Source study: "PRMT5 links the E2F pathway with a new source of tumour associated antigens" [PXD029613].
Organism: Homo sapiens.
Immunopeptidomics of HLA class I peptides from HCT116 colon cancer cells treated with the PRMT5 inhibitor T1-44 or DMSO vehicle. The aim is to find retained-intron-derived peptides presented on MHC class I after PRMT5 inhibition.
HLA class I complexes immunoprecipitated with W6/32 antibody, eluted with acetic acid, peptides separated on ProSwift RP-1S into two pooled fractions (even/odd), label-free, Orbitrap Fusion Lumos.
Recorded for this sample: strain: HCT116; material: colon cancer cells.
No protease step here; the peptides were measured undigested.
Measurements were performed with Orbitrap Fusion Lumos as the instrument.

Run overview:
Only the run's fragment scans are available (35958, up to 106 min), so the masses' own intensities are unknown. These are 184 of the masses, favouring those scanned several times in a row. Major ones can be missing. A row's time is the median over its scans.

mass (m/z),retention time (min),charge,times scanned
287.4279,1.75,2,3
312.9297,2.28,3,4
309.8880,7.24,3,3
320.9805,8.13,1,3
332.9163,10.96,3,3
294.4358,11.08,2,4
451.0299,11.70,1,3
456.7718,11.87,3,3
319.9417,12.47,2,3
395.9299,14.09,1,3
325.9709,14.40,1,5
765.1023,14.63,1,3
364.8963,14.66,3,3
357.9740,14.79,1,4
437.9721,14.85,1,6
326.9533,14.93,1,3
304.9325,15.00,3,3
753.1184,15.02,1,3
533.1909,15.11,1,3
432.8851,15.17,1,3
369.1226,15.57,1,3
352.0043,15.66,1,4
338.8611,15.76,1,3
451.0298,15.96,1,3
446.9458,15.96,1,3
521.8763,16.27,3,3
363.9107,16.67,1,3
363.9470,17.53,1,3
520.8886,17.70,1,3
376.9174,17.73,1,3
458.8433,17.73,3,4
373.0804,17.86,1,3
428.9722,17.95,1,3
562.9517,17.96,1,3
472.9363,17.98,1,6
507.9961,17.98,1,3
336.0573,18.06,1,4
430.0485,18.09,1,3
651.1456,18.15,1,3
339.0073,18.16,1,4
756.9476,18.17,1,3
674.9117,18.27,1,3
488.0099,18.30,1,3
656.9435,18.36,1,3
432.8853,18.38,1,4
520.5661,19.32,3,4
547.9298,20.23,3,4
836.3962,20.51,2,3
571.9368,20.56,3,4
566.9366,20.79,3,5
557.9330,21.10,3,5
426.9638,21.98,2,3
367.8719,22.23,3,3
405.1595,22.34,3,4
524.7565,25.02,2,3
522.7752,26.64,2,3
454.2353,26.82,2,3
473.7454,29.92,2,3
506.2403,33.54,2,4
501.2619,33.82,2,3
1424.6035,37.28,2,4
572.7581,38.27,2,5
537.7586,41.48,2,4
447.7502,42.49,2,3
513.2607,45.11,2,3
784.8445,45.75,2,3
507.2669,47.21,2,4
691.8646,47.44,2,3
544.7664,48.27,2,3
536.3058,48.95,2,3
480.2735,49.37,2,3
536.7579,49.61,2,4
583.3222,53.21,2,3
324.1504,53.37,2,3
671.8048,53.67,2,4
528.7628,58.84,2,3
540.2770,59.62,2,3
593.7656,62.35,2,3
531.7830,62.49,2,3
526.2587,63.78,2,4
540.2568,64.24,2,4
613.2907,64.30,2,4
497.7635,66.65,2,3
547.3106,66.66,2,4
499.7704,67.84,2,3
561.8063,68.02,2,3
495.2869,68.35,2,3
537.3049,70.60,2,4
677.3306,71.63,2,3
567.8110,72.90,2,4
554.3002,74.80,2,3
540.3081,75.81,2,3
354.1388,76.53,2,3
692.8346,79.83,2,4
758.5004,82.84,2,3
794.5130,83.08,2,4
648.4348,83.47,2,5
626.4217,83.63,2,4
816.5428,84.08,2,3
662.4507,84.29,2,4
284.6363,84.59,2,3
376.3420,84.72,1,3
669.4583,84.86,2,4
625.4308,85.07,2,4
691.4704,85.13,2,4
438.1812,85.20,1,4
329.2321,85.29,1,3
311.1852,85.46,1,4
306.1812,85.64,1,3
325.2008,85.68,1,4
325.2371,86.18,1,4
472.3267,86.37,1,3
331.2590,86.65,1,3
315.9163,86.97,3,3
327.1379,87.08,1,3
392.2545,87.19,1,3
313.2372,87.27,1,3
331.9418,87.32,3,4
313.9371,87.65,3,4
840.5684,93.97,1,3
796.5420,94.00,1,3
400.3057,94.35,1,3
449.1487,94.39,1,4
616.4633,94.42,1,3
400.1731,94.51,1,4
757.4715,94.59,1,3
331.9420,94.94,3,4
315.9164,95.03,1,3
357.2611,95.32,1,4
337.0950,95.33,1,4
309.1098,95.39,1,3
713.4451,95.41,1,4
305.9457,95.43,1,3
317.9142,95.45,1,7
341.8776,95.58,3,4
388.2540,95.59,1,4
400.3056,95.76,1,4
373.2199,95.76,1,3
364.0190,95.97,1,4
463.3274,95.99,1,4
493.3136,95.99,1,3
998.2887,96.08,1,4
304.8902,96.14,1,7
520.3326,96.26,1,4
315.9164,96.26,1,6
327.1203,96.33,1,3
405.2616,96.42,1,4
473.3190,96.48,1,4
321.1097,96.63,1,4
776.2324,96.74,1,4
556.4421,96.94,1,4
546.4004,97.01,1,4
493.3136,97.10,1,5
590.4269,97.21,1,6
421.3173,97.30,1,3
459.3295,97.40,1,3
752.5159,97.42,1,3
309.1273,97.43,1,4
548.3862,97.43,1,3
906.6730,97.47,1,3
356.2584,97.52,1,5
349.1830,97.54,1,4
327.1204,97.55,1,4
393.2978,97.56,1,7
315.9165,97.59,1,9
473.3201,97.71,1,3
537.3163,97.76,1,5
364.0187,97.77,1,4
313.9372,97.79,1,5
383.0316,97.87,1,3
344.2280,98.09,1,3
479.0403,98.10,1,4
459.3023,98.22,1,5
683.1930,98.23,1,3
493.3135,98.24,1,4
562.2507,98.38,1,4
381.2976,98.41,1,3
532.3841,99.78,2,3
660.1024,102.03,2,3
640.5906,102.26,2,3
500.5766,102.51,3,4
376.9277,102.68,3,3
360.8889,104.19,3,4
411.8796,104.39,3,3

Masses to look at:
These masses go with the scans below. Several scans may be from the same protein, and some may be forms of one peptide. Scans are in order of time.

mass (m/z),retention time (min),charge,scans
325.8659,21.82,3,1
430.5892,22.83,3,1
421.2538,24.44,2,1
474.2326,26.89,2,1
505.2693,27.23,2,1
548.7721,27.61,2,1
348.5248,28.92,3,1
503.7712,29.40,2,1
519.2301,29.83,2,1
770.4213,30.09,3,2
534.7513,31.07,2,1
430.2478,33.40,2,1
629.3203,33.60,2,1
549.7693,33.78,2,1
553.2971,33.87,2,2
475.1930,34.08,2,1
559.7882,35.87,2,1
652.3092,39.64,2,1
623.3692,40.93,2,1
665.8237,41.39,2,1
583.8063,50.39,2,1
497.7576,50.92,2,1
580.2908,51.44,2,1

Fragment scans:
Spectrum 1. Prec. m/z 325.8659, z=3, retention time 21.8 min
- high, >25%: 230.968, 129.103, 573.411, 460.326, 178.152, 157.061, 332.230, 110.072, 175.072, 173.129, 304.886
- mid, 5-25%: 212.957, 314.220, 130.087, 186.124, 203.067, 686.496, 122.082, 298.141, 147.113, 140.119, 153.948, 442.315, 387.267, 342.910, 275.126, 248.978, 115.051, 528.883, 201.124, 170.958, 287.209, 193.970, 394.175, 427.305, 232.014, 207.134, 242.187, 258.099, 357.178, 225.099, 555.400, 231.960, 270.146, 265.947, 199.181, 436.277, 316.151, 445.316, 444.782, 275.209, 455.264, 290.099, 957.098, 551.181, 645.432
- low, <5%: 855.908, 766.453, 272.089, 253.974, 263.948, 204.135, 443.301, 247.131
Match: SDSLIKGKK (almost certain)
Assignments: 129.103 [y1-H2O+]; 130.087 [y1-NH3+]; 147.113 [y1+]; 175.072 [a2+]; 203.067 [b2+]; 272.089 [b3-H2O+]; 275.209 [y2+]; 287.209 [y5++]; 290.099 [b3+]; 298.141 [internal DSL-H2O]; 314.220 [y3-H2O+]; 316.151 [internal DSL]; 332.230 [y3+]; 387.267 [y7++]; 427.305 [internal IKGK]; 442.315 [y4-H2O+]; 443.301 [y4-NH3+]; 444.782 [y8++]; 460.326 [y4+]; 573.411 [y5+]; 686.496 [y6+]

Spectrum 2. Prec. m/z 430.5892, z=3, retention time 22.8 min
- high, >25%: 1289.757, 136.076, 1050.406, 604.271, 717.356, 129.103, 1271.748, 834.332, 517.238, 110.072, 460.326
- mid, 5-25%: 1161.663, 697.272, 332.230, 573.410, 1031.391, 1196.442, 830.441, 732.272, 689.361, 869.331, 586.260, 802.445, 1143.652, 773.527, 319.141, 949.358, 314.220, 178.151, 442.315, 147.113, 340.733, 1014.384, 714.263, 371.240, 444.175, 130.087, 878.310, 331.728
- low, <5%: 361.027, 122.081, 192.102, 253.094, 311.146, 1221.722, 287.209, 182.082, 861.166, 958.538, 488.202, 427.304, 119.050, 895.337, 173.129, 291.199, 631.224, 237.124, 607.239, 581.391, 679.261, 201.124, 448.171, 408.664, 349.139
Relative to scan 1, this peptide measures about 314.17 Da heavier. The peaks in common include that scan's y1+, y3+, y4+, y5+ and y5++. Shifted by that mass: scan 1's b2+ to 517.238 (b5+ here), b3+ to 604.271 (b6+ here).
Match: TRGSDSLIKGKK (almost certain)
Assignments: 129.103 [y1-H2O+]; 130.087 [y1-NH3+]; 147.113 [y1+]; 287.209 [y5++]; 314.220 [y3-H2O+]; 332.230 [y3+]; 427.304 [internal IKGK]; 442.315 [y4-H2O+]; 460.326 [y4+]; 517.238 [b5+]; 573.410 [y5+]; 586.260 [b6-H2O+]; 604.271 [b6+]; 689.361 [a7+]; 717.356 [b7+]; 773.527 [y7+]; 802.445 [a8+]; 830.441 [b8+]; 958.538 [b9+]; 1143.652 [b11+]; 1289.757 [precursor+]

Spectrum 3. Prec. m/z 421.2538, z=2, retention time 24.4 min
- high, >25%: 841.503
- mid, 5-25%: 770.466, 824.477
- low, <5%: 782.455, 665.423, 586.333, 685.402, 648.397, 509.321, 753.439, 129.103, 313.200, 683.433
Match: RVGPVRSA (highly likely)
Assignments: 313.200 [b3+]; 509.321 [b5+]; 586.333 [y6+]; 648.397 [b6-NH3+]; 665.423 [b6+]; 685.402 [y7+]; 841.503 [precursor+]

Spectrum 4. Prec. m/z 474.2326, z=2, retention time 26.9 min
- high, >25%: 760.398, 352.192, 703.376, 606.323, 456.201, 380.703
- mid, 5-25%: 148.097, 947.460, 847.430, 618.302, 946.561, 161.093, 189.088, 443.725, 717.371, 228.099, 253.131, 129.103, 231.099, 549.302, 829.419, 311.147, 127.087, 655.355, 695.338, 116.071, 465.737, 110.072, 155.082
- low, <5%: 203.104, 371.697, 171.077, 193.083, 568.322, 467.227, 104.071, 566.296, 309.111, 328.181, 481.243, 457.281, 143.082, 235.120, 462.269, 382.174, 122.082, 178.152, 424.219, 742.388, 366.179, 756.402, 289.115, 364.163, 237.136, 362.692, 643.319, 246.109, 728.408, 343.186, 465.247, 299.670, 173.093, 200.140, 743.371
Match: TEVHVEPH (highly likely)
Assignments: 110.072 [immonium H]; 203.104 [a2+]; 231.099 [b2+]; 235.120 [y2-H2O+]; 253.131 [y2+]; 364.163 [y3-H2O+]; 382.174 [y3+]; 467.227 [b4+]; 481.243 [y4+]; 566.296 [b5+]; 618.302 [y5+]; 695.338 [b6+]; 717.371 [y6+]; 947.460 [precursor+]
Further peaks fit a co-eluting peptide: TSGPGSRISS, charge 2, m/z 474.74; its peaks: 189.088 [b2+]; 193.083 [y2+]; 246.109 [b3+]; 462.269 [y4+]; 549.302 [y5+]; 606.323 [y6+]; 643.319 [b7+]; 703.376 [y7+]; 756.402 [b8+]; 760.398 [y8+]; 847.430 [y9+]

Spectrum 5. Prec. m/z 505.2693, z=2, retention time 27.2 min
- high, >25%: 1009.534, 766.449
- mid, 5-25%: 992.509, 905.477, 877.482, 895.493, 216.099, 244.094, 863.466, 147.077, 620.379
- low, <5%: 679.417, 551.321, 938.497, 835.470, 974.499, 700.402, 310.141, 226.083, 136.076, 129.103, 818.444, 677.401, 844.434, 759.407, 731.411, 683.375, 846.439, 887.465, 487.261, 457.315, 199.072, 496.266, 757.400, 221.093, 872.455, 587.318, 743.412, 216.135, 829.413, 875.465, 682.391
Match: NESKKLYGA (almost certain)
Assignments: 136.076 [immonium Y]; 147.077 [y2+]; 216.099 [a2+]; 226.083 [b2-H2O+]; 244.094 [b2+]; 310.141 [y3+]; 457.315 [internal SKKL]; 496.266 [precursor-H2O++]; 551.321 [y5+]; 587.318 [b5+]; 679.417 [y6+]; 682.391 [b6-H2O+]; 683.375 [b6-NH3+]; 700.402 [b6+]; 766.449 [y7+]; 835.470 [a7+]; 846.439 [b7-NH3+]; 863.466 [b7+]; 877.482 [y8-H2O+]; 895.493 [y8+]; 1009.534 [precursor+]

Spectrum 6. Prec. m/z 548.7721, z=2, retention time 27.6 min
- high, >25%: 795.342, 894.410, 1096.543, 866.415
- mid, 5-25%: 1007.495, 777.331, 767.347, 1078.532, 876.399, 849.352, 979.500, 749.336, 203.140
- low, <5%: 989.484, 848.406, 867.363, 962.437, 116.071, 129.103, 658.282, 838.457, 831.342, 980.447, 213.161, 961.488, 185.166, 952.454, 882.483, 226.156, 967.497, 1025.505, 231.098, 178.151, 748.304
Match: EEQRDHVIA (almost certain)
Assignments: 185.166 [internal VI-CO]; 203.140 [y2+]; 213.161 [internal VI]; 231.098 [a2+]; 658.282 [b5+]; 767.347 [a6+]; 777.331 [b6-H2O+]; 795.342 [b6+]; 838.457 [y7+]; 866.415 [a7+]; 876.399 [b7-H2O+]; 894.410 [b7+]; 967.497 [y8+]; 979.500 [a8+]; 989.484 [b8-H2O+]; 1007.495 [b8+]; 1096.543 [precursor+]

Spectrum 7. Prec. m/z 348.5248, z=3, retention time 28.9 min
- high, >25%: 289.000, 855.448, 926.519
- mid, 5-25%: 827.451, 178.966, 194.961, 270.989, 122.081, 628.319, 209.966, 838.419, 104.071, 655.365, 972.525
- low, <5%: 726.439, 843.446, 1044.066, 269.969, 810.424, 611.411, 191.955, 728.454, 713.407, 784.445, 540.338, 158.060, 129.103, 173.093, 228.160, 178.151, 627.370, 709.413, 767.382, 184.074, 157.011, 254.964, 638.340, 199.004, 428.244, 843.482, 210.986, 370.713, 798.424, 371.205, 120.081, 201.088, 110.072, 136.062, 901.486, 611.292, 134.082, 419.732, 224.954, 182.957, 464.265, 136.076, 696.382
Match: AEDRRINVA (almost certain)
Assignments: 173.093 [a2+]; 201.088 [b2+]; 371.205 [b6++]; 540.338 [internal RRIN]; 611.292 [b5-NH3+]; 628.319 [b5+]; 728.454 [y6+]; 827.451 [a7+]; 838.419 [b7-NH3+]; 843.482 [y7+]; 855.448 [b7+]; 972.525 [y8+]

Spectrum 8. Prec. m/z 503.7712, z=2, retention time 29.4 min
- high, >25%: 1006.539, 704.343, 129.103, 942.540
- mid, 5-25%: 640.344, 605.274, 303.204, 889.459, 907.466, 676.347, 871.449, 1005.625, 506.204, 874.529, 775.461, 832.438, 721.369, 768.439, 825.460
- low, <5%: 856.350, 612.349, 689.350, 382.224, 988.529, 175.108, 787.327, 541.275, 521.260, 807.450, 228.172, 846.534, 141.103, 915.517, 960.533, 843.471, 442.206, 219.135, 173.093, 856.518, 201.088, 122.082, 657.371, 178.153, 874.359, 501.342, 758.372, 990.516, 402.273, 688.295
Match: RM[Oxidation]SDVVKGV (almost certain)
Assignments: 175.108 [y2+]; 303.204 [y3+]; 402.273 [y4+]; 442.206 [b4-CH4SO+]; 501.342 [y5+]; 506.204 [b4+]; 541.275 [b5-CH4SO+]; 605.274 [b5+]; 640.344 [b6-CH4SO+]; 676.347 [a6+]; 704.343 [b6+]; 768.439 [b7-CH4SO+]; 825.460 [b8-CH4SO+]; 832.438 [b7+]; 871.449 [b8-H2O+]; 889.459 [b8+]; 1006.539 [precursor+]

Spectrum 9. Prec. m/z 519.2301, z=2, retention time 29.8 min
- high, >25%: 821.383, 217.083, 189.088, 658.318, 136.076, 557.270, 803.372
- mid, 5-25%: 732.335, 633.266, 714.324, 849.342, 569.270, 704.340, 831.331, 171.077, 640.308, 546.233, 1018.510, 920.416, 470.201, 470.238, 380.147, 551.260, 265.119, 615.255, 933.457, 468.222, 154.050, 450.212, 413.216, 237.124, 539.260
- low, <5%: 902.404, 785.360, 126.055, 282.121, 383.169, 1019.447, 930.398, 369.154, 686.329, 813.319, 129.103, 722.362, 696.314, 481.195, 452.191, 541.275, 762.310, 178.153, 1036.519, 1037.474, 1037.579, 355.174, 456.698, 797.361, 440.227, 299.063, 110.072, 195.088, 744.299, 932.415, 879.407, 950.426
Match: SEYTSGHSVA (almost certain)
Assignments: 110.072 [immonium H]; 136.076 [immonium Y]; 189.088 [a2+]; 195.088 [internal GH]; 217.083 [b2+]; 237.124 [internal YT-CO]; 265.119 [internal YT]; 282.121 [internal SGH]; 369.154 [internal SGHS]; 380.147 [b3+]; 383.169 [internal TSGH]; 413.216 [y4+]; 470.238 [y5+]; 481.195 [b4+]; 539.260 [y6-H2O+]; 557.270 [y6+]; 640.308 [y7-H2O+]; 658.318 [y7+]; 744.299 [b7-H2O+]; 762.310 [b7+]; 803.372 [y8-H2O+]; 821.383 [y8+]; 831.331 [b8-H2O+]; 849.342 [b8+]; 930.398 [b9-H2O+]; 932.415 [y9-H2O+]; 950.426 [y9+]

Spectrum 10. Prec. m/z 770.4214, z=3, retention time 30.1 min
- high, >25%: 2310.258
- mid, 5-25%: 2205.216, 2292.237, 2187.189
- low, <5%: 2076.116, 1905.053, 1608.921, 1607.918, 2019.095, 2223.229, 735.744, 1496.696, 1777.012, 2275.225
Match: IQRTPKIQVYSRHPAENGKS (about even)
Assignments: 1607.918 [b13+]; 1608.921 [b13+ isotope]; 1905.053 [b16+]; 2019.095 [b17+]; 2076.116 [b18+]; 2187.189 [b19-NH3+]

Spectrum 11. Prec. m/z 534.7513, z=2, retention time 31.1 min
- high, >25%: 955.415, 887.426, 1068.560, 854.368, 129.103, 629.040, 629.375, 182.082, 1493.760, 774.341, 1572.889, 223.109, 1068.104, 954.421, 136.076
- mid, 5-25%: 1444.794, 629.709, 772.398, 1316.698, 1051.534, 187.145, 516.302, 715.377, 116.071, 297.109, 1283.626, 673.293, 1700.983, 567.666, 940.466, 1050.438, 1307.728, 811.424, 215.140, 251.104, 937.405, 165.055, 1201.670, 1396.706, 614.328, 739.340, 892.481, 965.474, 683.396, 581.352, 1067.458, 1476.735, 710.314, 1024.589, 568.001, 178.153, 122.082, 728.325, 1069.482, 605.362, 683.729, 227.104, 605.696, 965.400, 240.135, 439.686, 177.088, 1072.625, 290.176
Match: ITREQSGDY (highly likely)
Assignments: 136.076 [immonium Y]; 182.082 [y1+]; 187.145 [a2+]; 215.140 [b2+]; 297.109 [y2+]; 715.377 [b6+]; 772.398 [b7+]; 854.368 [y7+]; 887.426 [b8+]; 937.405 [y8-H2O+]; 955.415 [y8+]

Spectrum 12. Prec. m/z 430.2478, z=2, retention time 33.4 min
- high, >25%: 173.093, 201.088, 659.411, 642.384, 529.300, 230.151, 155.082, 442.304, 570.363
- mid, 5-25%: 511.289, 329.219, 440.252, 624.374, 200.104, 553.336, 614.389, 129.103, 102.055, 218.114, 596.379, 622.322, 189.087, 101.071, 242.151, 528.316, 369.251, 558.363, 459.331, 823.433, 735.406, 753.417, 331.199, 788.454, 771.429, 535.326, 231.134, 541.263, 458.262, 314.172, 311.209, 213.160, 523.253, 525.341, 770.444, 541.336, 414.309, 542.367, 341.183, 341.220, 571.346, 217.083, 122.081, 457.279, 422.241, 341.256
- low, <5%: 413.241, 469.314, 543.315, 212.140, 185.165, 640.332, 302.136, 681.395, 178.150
Match: AETKVLQA (highly likely)
Assignments: 101.071 [immonium Q]; 102.055 [immonium E]; 173.093 [a2+]; 185.165 [internal VL-CO]; 200.104 [y2-H2O+]; 201.088 [b2+]; 212.140 [internal TK-H2O]; 213.160 [internal VL]; 218.114 [y2+]; 230.151 [internal TK]; 242.151 [internal LQ]; 302.136 [b3+]; 311.209 [internal TKV-H2O]; 314.172 [y3-NH3+]; 329.219 [internal TKV]; 331.199 [y3+]; 341.220 [internal VLQ]; 341.256 [internal KVL]; 413.241 [y4-NH3+]; 442.304 [internal TKVL]; 458.262 [internal ETKV]; 469.314 [internal KVLQ]; 511.289 [b5-H2O+]; 529.300 [b5+]; 541.336 [y5-NH3+]; 558.363 [y5+]; 614.389 [a6+]; 624.374 [b6-H2O+]; 642.384 [b6+]; 659.411 [y6+]; 753.417 [b7-NH3+]; 770.444 [b7+]; 771.429 [y7-NH3+]; 788.454 [y7+]

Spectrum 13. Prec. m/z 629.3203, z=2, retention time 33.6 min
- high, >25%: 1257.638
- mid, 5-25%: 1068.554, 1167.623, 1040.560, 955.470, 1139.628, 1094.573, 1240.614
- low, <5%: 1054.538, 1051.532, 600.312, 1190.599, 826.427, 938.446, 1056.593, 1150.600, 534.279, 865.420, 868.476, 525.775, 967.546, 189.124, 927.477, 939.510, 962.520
Match: RSLGYTGARNY (about even)
Assignments: 962.520 [b9+]; 1257.638 [precursor+]

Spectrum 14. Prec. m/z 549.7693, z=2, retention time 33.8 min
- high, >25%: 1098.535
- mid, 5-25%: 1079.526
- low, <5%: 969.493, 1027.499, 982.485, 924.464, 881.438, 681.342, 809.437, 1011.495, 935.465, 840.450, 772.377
Match: EERARFYGA (highly likely)
Assignments: 772.377 [b6-NH3+]; 840.450 [y7+]; 969.493 [y8+]; 1098.535 [precursor+]

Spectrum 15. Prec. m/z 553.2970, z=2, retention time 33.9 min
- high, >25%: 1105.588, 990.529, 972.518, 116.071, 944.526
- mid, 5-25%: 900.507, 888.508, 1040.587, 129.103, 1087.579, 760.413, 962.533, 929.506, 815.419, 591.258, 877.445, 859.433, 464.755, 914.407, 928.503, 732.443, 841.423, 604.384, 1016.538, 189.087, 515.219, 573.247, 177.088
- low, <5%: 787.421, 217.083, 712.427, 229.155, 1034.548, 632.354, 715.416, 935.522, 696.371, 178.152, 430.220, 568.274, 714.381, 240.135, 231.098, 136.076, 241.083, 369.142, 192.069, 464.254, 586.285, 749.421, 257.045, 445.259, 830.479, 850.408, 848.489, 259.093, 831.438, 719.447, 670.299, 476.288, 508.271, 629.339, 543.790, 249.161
Match: EEQKAKYLP (almost certain)
Assignments: 116.071 [y1+]; 136.076 [immonium Y]; 229.155 [y2+]; 231.098 [a2+]; 241.083 [b2-H2O+]; 259.093 [b2+]; 369.142 [b3-H2O+]; 430.220 [b7-H2O++]; 476.288 [internal AKYL]; 568.274 [b5-H2O+]; 586.285 [b5+]; 696.371 [b6-H2O+]; 714.381 [b6+]; 719.447 [y6+]; 830.479 [y7-NH3+]; 859.433 [b7-H2O+]; 877.445 [b7+]; 962.533 [a8+]; 972.518 [b8-H2O+]; 990.529 [b8+]; 1105.588 [precursor+]

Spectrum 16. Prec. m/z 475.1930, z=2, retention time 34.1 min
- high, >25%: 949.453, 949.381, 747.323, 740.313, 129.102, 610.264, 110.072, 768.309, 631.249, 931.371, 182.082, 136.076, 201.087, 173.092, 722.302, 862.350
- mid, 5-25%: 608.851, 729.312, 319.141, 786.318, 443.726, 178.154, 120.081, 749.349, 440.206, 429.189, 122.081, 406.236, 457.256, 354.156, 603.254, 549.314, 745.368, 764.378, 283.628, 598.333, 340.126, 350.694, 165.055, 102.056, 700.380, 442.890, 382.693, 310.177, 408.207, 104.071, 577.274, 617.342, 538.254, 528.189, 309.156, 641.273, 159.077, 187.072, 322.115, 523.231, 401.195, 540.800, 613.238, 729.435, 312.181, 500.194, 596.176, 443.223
Match: SDHSGFHY (almost certain)
Assignments: 110.072 [immonium H]; 120.081 [immonium F]; 136.076 [immonium Y]; 182.082 [y1+]; 319.141 [y2+]; 322.115 [b3-H2O+]; 340.126 [b3+]; 429.189 [internal HSGF]; 523.231 [y4+]; 603.254 [a6+]; 610.264 [y5+]; 613.238 [b6-H2O+]; 631.249 [b6+]; 729.312 [y6-H2O+]; 740.313 [a7+]; 747.323 [y6+]; 768.309 [b7+]; 862.350 [y7+]; 949.381 [precursor+]

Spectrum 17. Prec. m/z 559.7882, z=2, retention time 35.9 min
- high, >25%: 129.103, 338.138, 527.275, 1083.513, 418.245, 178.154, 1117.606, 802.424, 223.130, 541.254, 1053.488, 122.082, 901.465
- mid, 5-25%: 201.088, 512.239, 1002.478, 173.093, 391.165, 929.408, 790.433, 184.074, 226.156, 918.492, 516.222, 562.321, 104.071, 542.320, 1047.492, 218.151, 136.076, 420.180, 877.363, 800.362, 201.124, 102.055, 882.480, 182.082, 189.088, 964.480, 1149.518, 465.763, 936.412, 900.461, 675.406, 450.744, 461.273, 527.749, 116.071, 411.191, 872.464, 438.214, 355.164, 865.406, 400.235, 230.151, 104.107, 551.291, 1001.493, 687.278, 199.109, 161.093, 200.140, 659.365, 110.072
Match: AEQDLTTKNV (highly likely)
Assignments: 102.055 [immonium E]; 173.093 [a2+]; 201.088 [b2+]; 450.744 [y8-H2O++]; 461.273 [y4+]; 562.321 [y5+]; 675.406 [y6+]; 790.433 [y7+]; 901.465 [y8-NH3+]; 918.492 [y8+]; 1001.493 [b9+]

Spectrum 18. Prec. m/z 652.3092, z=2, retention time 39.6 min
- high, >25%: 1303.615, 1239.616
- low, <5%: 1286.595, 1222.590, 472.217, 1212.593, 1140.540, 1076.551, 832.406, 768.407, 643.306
Match: RAEDAM[Oxidation]RLYY (about even)
Assignments: 472.217 [b4+]; 643.306 [precursor-H2O++]; 768.407 [y6-CH4SO+]; 832.406 [y6+]; 1303.615 [precursor+]

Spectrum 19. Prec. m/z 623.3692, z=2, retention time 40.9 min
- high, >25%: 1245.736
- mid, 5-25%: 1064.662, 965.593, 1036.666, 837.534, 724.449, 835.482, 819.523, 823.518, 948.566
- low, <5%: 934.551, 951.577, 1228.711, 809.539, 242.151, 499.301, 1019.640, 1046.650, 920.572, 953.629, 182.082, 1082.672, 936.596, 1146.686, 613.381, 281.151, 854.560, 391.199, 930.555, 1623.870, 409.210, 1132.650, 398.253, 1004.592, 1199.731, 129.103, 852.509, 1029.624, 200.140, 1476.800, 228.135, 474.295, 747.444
Match: IQRTPKIQVY (almost certain)
Assignments: 182.082 [y1+]; 242.151 [b2+]; 281.151 [y2+]; 391.199 [y3-H2O+]; 398.253 [b3+]; 409.210 [y3+]; 474.295 [b8-H2O++]; 499.301 [b4+]; 724.449 [b6+]; 747.444 [y6+]; 809.539 [a7+]; 819.523 [b7-H2O+]; 837.534 [b7+]; 948.566 [b8-NH3+]; 965.593 [b8+]; 1004.592 [y8+]; 1036.666 [a9+]; 1046.650 [b9-H2O+]; 1064.662 [b9+]; 1132.650 [y9+]; 1245.736 [precursor+]

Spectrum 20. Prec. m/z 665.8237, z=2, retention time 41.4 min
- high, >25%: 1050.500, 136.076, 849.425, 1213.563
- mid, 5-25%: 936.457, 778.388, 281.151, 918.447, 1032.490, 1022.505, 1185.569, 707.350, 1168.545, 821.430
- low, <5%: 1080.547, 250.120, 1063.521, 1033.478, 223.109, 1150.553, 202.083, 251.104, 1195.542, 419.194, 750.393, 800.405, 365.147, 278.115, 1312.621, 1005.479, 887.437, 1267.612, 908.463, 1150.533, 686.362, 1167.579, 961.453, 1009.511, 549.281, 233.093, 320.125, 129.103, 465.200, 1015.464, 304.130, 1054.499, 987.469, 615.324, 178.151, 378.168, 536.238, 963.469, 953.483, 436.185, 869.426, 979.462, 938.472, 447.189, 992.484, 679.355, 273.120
Match: YSAARSAAASNYV (almost certain)
Assignments: 136.076 [immonium Y]; 202.083 [internal SN]; 223.109 [a2+]; 233.093 [b2-H2O+]; 250.120 [internal NY-CO]; 251.104 [b2+]; 273.120 [internal ASN]; 278.115 [internal NY]; 281.151 [y2+]; 304.130 [b3-H2O+]; 365.147 [internal SNY]; 378.168 [y3-NH3+]; 436.185 [internal ASNY]; 465.200 [y4-NH3+]; 536.238 [y5-NH3+]; 549.281 [b5+]; 679.355 [a7+]; 707.350 [b7+]; 750.393 [a8+]; 778.388 [b8+]; 821.430 [a9+]; 849.425 [b9+]; 908.463 [a10+]; 918.447 [b10-H2O+]; 936.457 [b10+]; 938.472 [y9+]; 992.484 [y10-NH3+]; 1009.511 [y10+]; 1022.505 [a11+]; 1032.490 [b11-H2O+]; 1033.478 [b11-NH3+]; 1050.500 [b11+]; 1063.521 [y11-NH3+]; 1080.547 [y11+]; 1150.553 [y12-NH3+]; 1167.579 [y12+]; 1185.569 [a12+]; 1213.563 [b12+]

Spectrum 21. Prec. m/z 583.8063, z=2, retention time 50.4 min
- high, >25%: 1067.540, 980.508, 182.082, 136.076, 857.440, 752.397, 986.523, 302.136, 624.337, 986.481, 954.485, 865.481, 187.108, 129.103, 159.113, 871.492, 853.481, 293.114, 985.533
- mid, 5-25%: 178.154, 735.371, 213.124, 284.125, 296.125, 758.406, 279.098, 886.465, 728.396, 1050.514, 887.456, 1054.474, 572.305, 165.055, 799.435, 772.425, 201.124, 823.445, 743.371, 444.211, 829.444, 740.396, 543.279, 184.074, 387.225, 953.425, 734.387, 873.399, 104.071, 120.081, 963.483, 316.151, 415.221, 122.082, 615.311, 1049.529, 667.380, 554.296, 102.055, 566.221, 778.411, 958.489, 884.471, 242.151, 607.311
Match: VSDLQKSLNY (almost certain)
Assignments: 136.076 [immonium Y]; 159.113 [a2+]; 182.082 [y1+]; 187.108 [b2+]; 201.124 [internal SL]; 242.151 [internal LQ]; 279.098 [y2-NH3+]; 284.125 [b3-H2O+]; 296.125 [y2+]; 302.136 [b3+]; 316.151 [internal SDL]; 387.225 [a4+]; 415.221 [b4+]; 444.211 [internal SDLQ]; 543.279 [b5+]; 607.311 [y5-NH3+]; 624.337 [y5+]; 734.387 [y6-H2O+]; 735.371 [y6-NH3+]; 740.396 [b7-H2O+]; 752.397 [y6+]; 758.406 [b7+]; 853.481 [b8-H2O+]; 865.481 [y7+]; 871.492 [b8+]; 963.483 [y8-NH3+]; 980.508 [y8+]; 985.533 [b9+]; 1049.529 [y9-H2O+]; 1050.514 [y9-NH3+]; 1067.540 [y9+]
Further peaks fit a co-eluting peptide: LTDRELEEY, charge 2, m/z 584.28; its peaks: 615.311 [b5+]; 728.396 [b6+]; 857.440 [b7+]; 953.425 [y7+]; 986.481 [b8+]; 1054.474 [y8+]

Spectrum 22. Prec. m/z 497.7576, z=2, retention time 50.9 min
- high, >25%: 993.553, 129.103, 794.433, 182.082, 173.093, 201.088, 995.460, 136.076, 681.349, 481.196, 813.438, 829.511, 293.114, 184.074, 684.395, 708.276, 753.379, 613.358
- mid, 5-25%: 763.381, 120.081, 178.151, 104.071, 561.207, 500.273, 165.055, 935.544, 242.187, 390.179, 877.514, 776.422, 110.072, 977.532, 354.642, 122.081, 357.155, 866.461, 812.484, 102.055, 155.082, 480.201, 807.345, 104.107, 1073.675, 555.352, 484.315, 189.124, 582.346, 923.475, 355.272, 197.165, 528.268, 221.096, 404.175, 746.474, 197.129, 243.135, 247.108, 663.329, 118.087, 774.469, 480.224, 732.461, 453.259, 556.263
Match: AEIVSALEY (almost certain)
Assignments: 102.055 [immonium E]; 136.076 [immonium Y]; 173.093 [a2+]; 182.082 [y1+]; 201.088 [b2+]; 293.114 [y2-H2O+]; 500.273 [b5+]; 681.349 [y6+]; 684.395 [b7+]; 776.422 [y7-H2O+]; 794.433 [y7+]; 813.438 [b8+]; 923.475 [y8+]

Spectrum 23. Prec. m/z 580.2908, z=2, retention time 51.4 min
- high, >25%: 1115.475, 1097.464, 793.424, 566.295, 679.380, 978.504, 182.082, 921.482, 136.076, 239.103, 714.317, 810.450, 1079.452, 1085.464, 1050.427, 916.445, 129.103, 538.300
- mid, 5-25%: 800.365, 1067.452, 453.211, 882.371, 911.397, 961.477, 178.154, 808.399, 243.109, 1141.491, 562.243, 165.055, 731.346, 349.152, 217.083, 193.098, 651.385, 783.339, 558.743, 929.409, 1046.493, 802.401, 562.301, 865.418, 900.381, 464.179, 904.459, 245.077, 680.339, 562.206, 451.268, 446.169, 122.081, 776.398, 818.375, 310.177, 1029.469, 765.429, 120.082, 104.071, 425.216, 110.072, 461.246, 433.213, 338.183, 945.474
Match: LSDHLINQGY (almost certain)
Assignments: 110.072 [immonium H]; 136.076 [immonium Y]; 182.082 [y1+]; 239.103 [y2+]; 349.152 [y3-H2O+]; 425.216 [a4+]; 453.211 [b4+]; 461.246 [b8++]; 464.179 [y4-NH3+]; 538.300 [a5+]; 566.295 [b5+]; 651.385 [a6+]; 679.380 [b6+]; 765.429 [a7+]; 776.398 [b7-NH3+]; 793.424 [b7+]; 904.459 [b8-NH3+]; 921.482 [b8+]; 961.477 [b9-NH3+]; 978.504 [b9+]; 1029.469 [y9-NH3+]; 1046.493 [y9+]

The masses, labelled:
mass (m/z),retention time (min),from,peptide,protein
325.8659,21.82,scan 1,SDSLIKGKK,PHB2
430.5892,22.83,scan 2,TRGSDSLIKGKK,PHB2
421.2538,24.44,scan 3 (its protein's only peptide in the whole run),RVGPVRSA,TRIB1 (rests on one peptide)
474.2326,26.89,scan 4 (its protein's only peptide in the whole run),TEVHVEPH,UBASH3B (rests on one peptide)
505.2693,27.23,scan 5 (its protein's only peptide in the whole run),NESKKLYGA,GMPS (rests on one peptide)
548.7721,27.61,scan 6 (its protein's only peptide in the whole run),EEQRDHVIA,GOLGA1 (rests on one peptide)
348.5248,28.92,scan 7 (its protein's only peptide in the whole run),AEDRRINVA,IGHMBP2 (rests on one peptide)
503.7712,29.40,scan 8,RM[Oxidation]SDVVKGV,LARP4
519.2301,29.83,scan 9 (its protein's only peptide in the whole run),SEYTSGHSVA,ZNF711 (rests on one peptide)
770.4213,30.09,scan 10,IQRTPKIQVYSRHPAENGKS (uncertain),"B2M, if the peptide is right"
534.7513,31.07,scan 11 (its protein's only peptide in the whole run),ITREQSGDY,NTM (rests on one peptide)
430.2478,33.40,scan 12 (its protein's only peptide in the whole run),AETKVLQA,ZNRD2 (rests on one peptide)
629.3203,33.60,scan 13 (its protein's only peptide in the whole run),RSLGYTGARNY (uncertain),"TSTD1, if the peptide is right (rests on one peptide)"
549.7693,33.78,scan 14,EERARFYGA,AKT2
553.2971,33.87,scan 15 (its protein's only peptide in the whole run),EEQKAKYLP,ACAD9 (rests on one peptide)
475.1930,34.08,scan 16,SDHSGFHY,PTAR1
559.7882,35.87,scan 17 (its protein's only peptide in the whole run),AEQDLTTKNV,PSMA1 (rests on one peptide)
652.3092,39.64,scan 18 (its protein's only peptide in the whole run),RAEDAM[Oxidation]RLYY (uncertain),"POLR2I, if the peptide is right (rests on one peptide)"
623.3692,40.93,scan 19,IQRTPKIQVY,B2M
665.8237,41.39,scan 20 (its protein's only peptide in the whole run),YSAARSAAASNYV,CLDN4 (rests on one peptide)
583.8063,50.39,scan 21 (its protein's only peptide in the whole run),VSDLQKSLNY,GLOD4 (rests on one peptide)
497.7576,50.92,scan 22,AEIVSALEY,AKT2 (or a close relative)
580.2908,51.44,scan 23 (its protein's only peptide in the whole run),LSDHLINQGY,SLC17A9 (rests on one peptide)

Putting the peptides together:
- Scans 1 and 2: 2 peptides of Prohibitin-2 (PHB2, Q99623). These scans cover residues 288-299 of its 299 residues.
- Scans 14 and 22: 2 peptides of RAC-beta serine/threonine-protein kinase (AKT2, P31751). These scans cover residues 249-265 of its 481 residues. 1 of the peptides could also come from a close relative.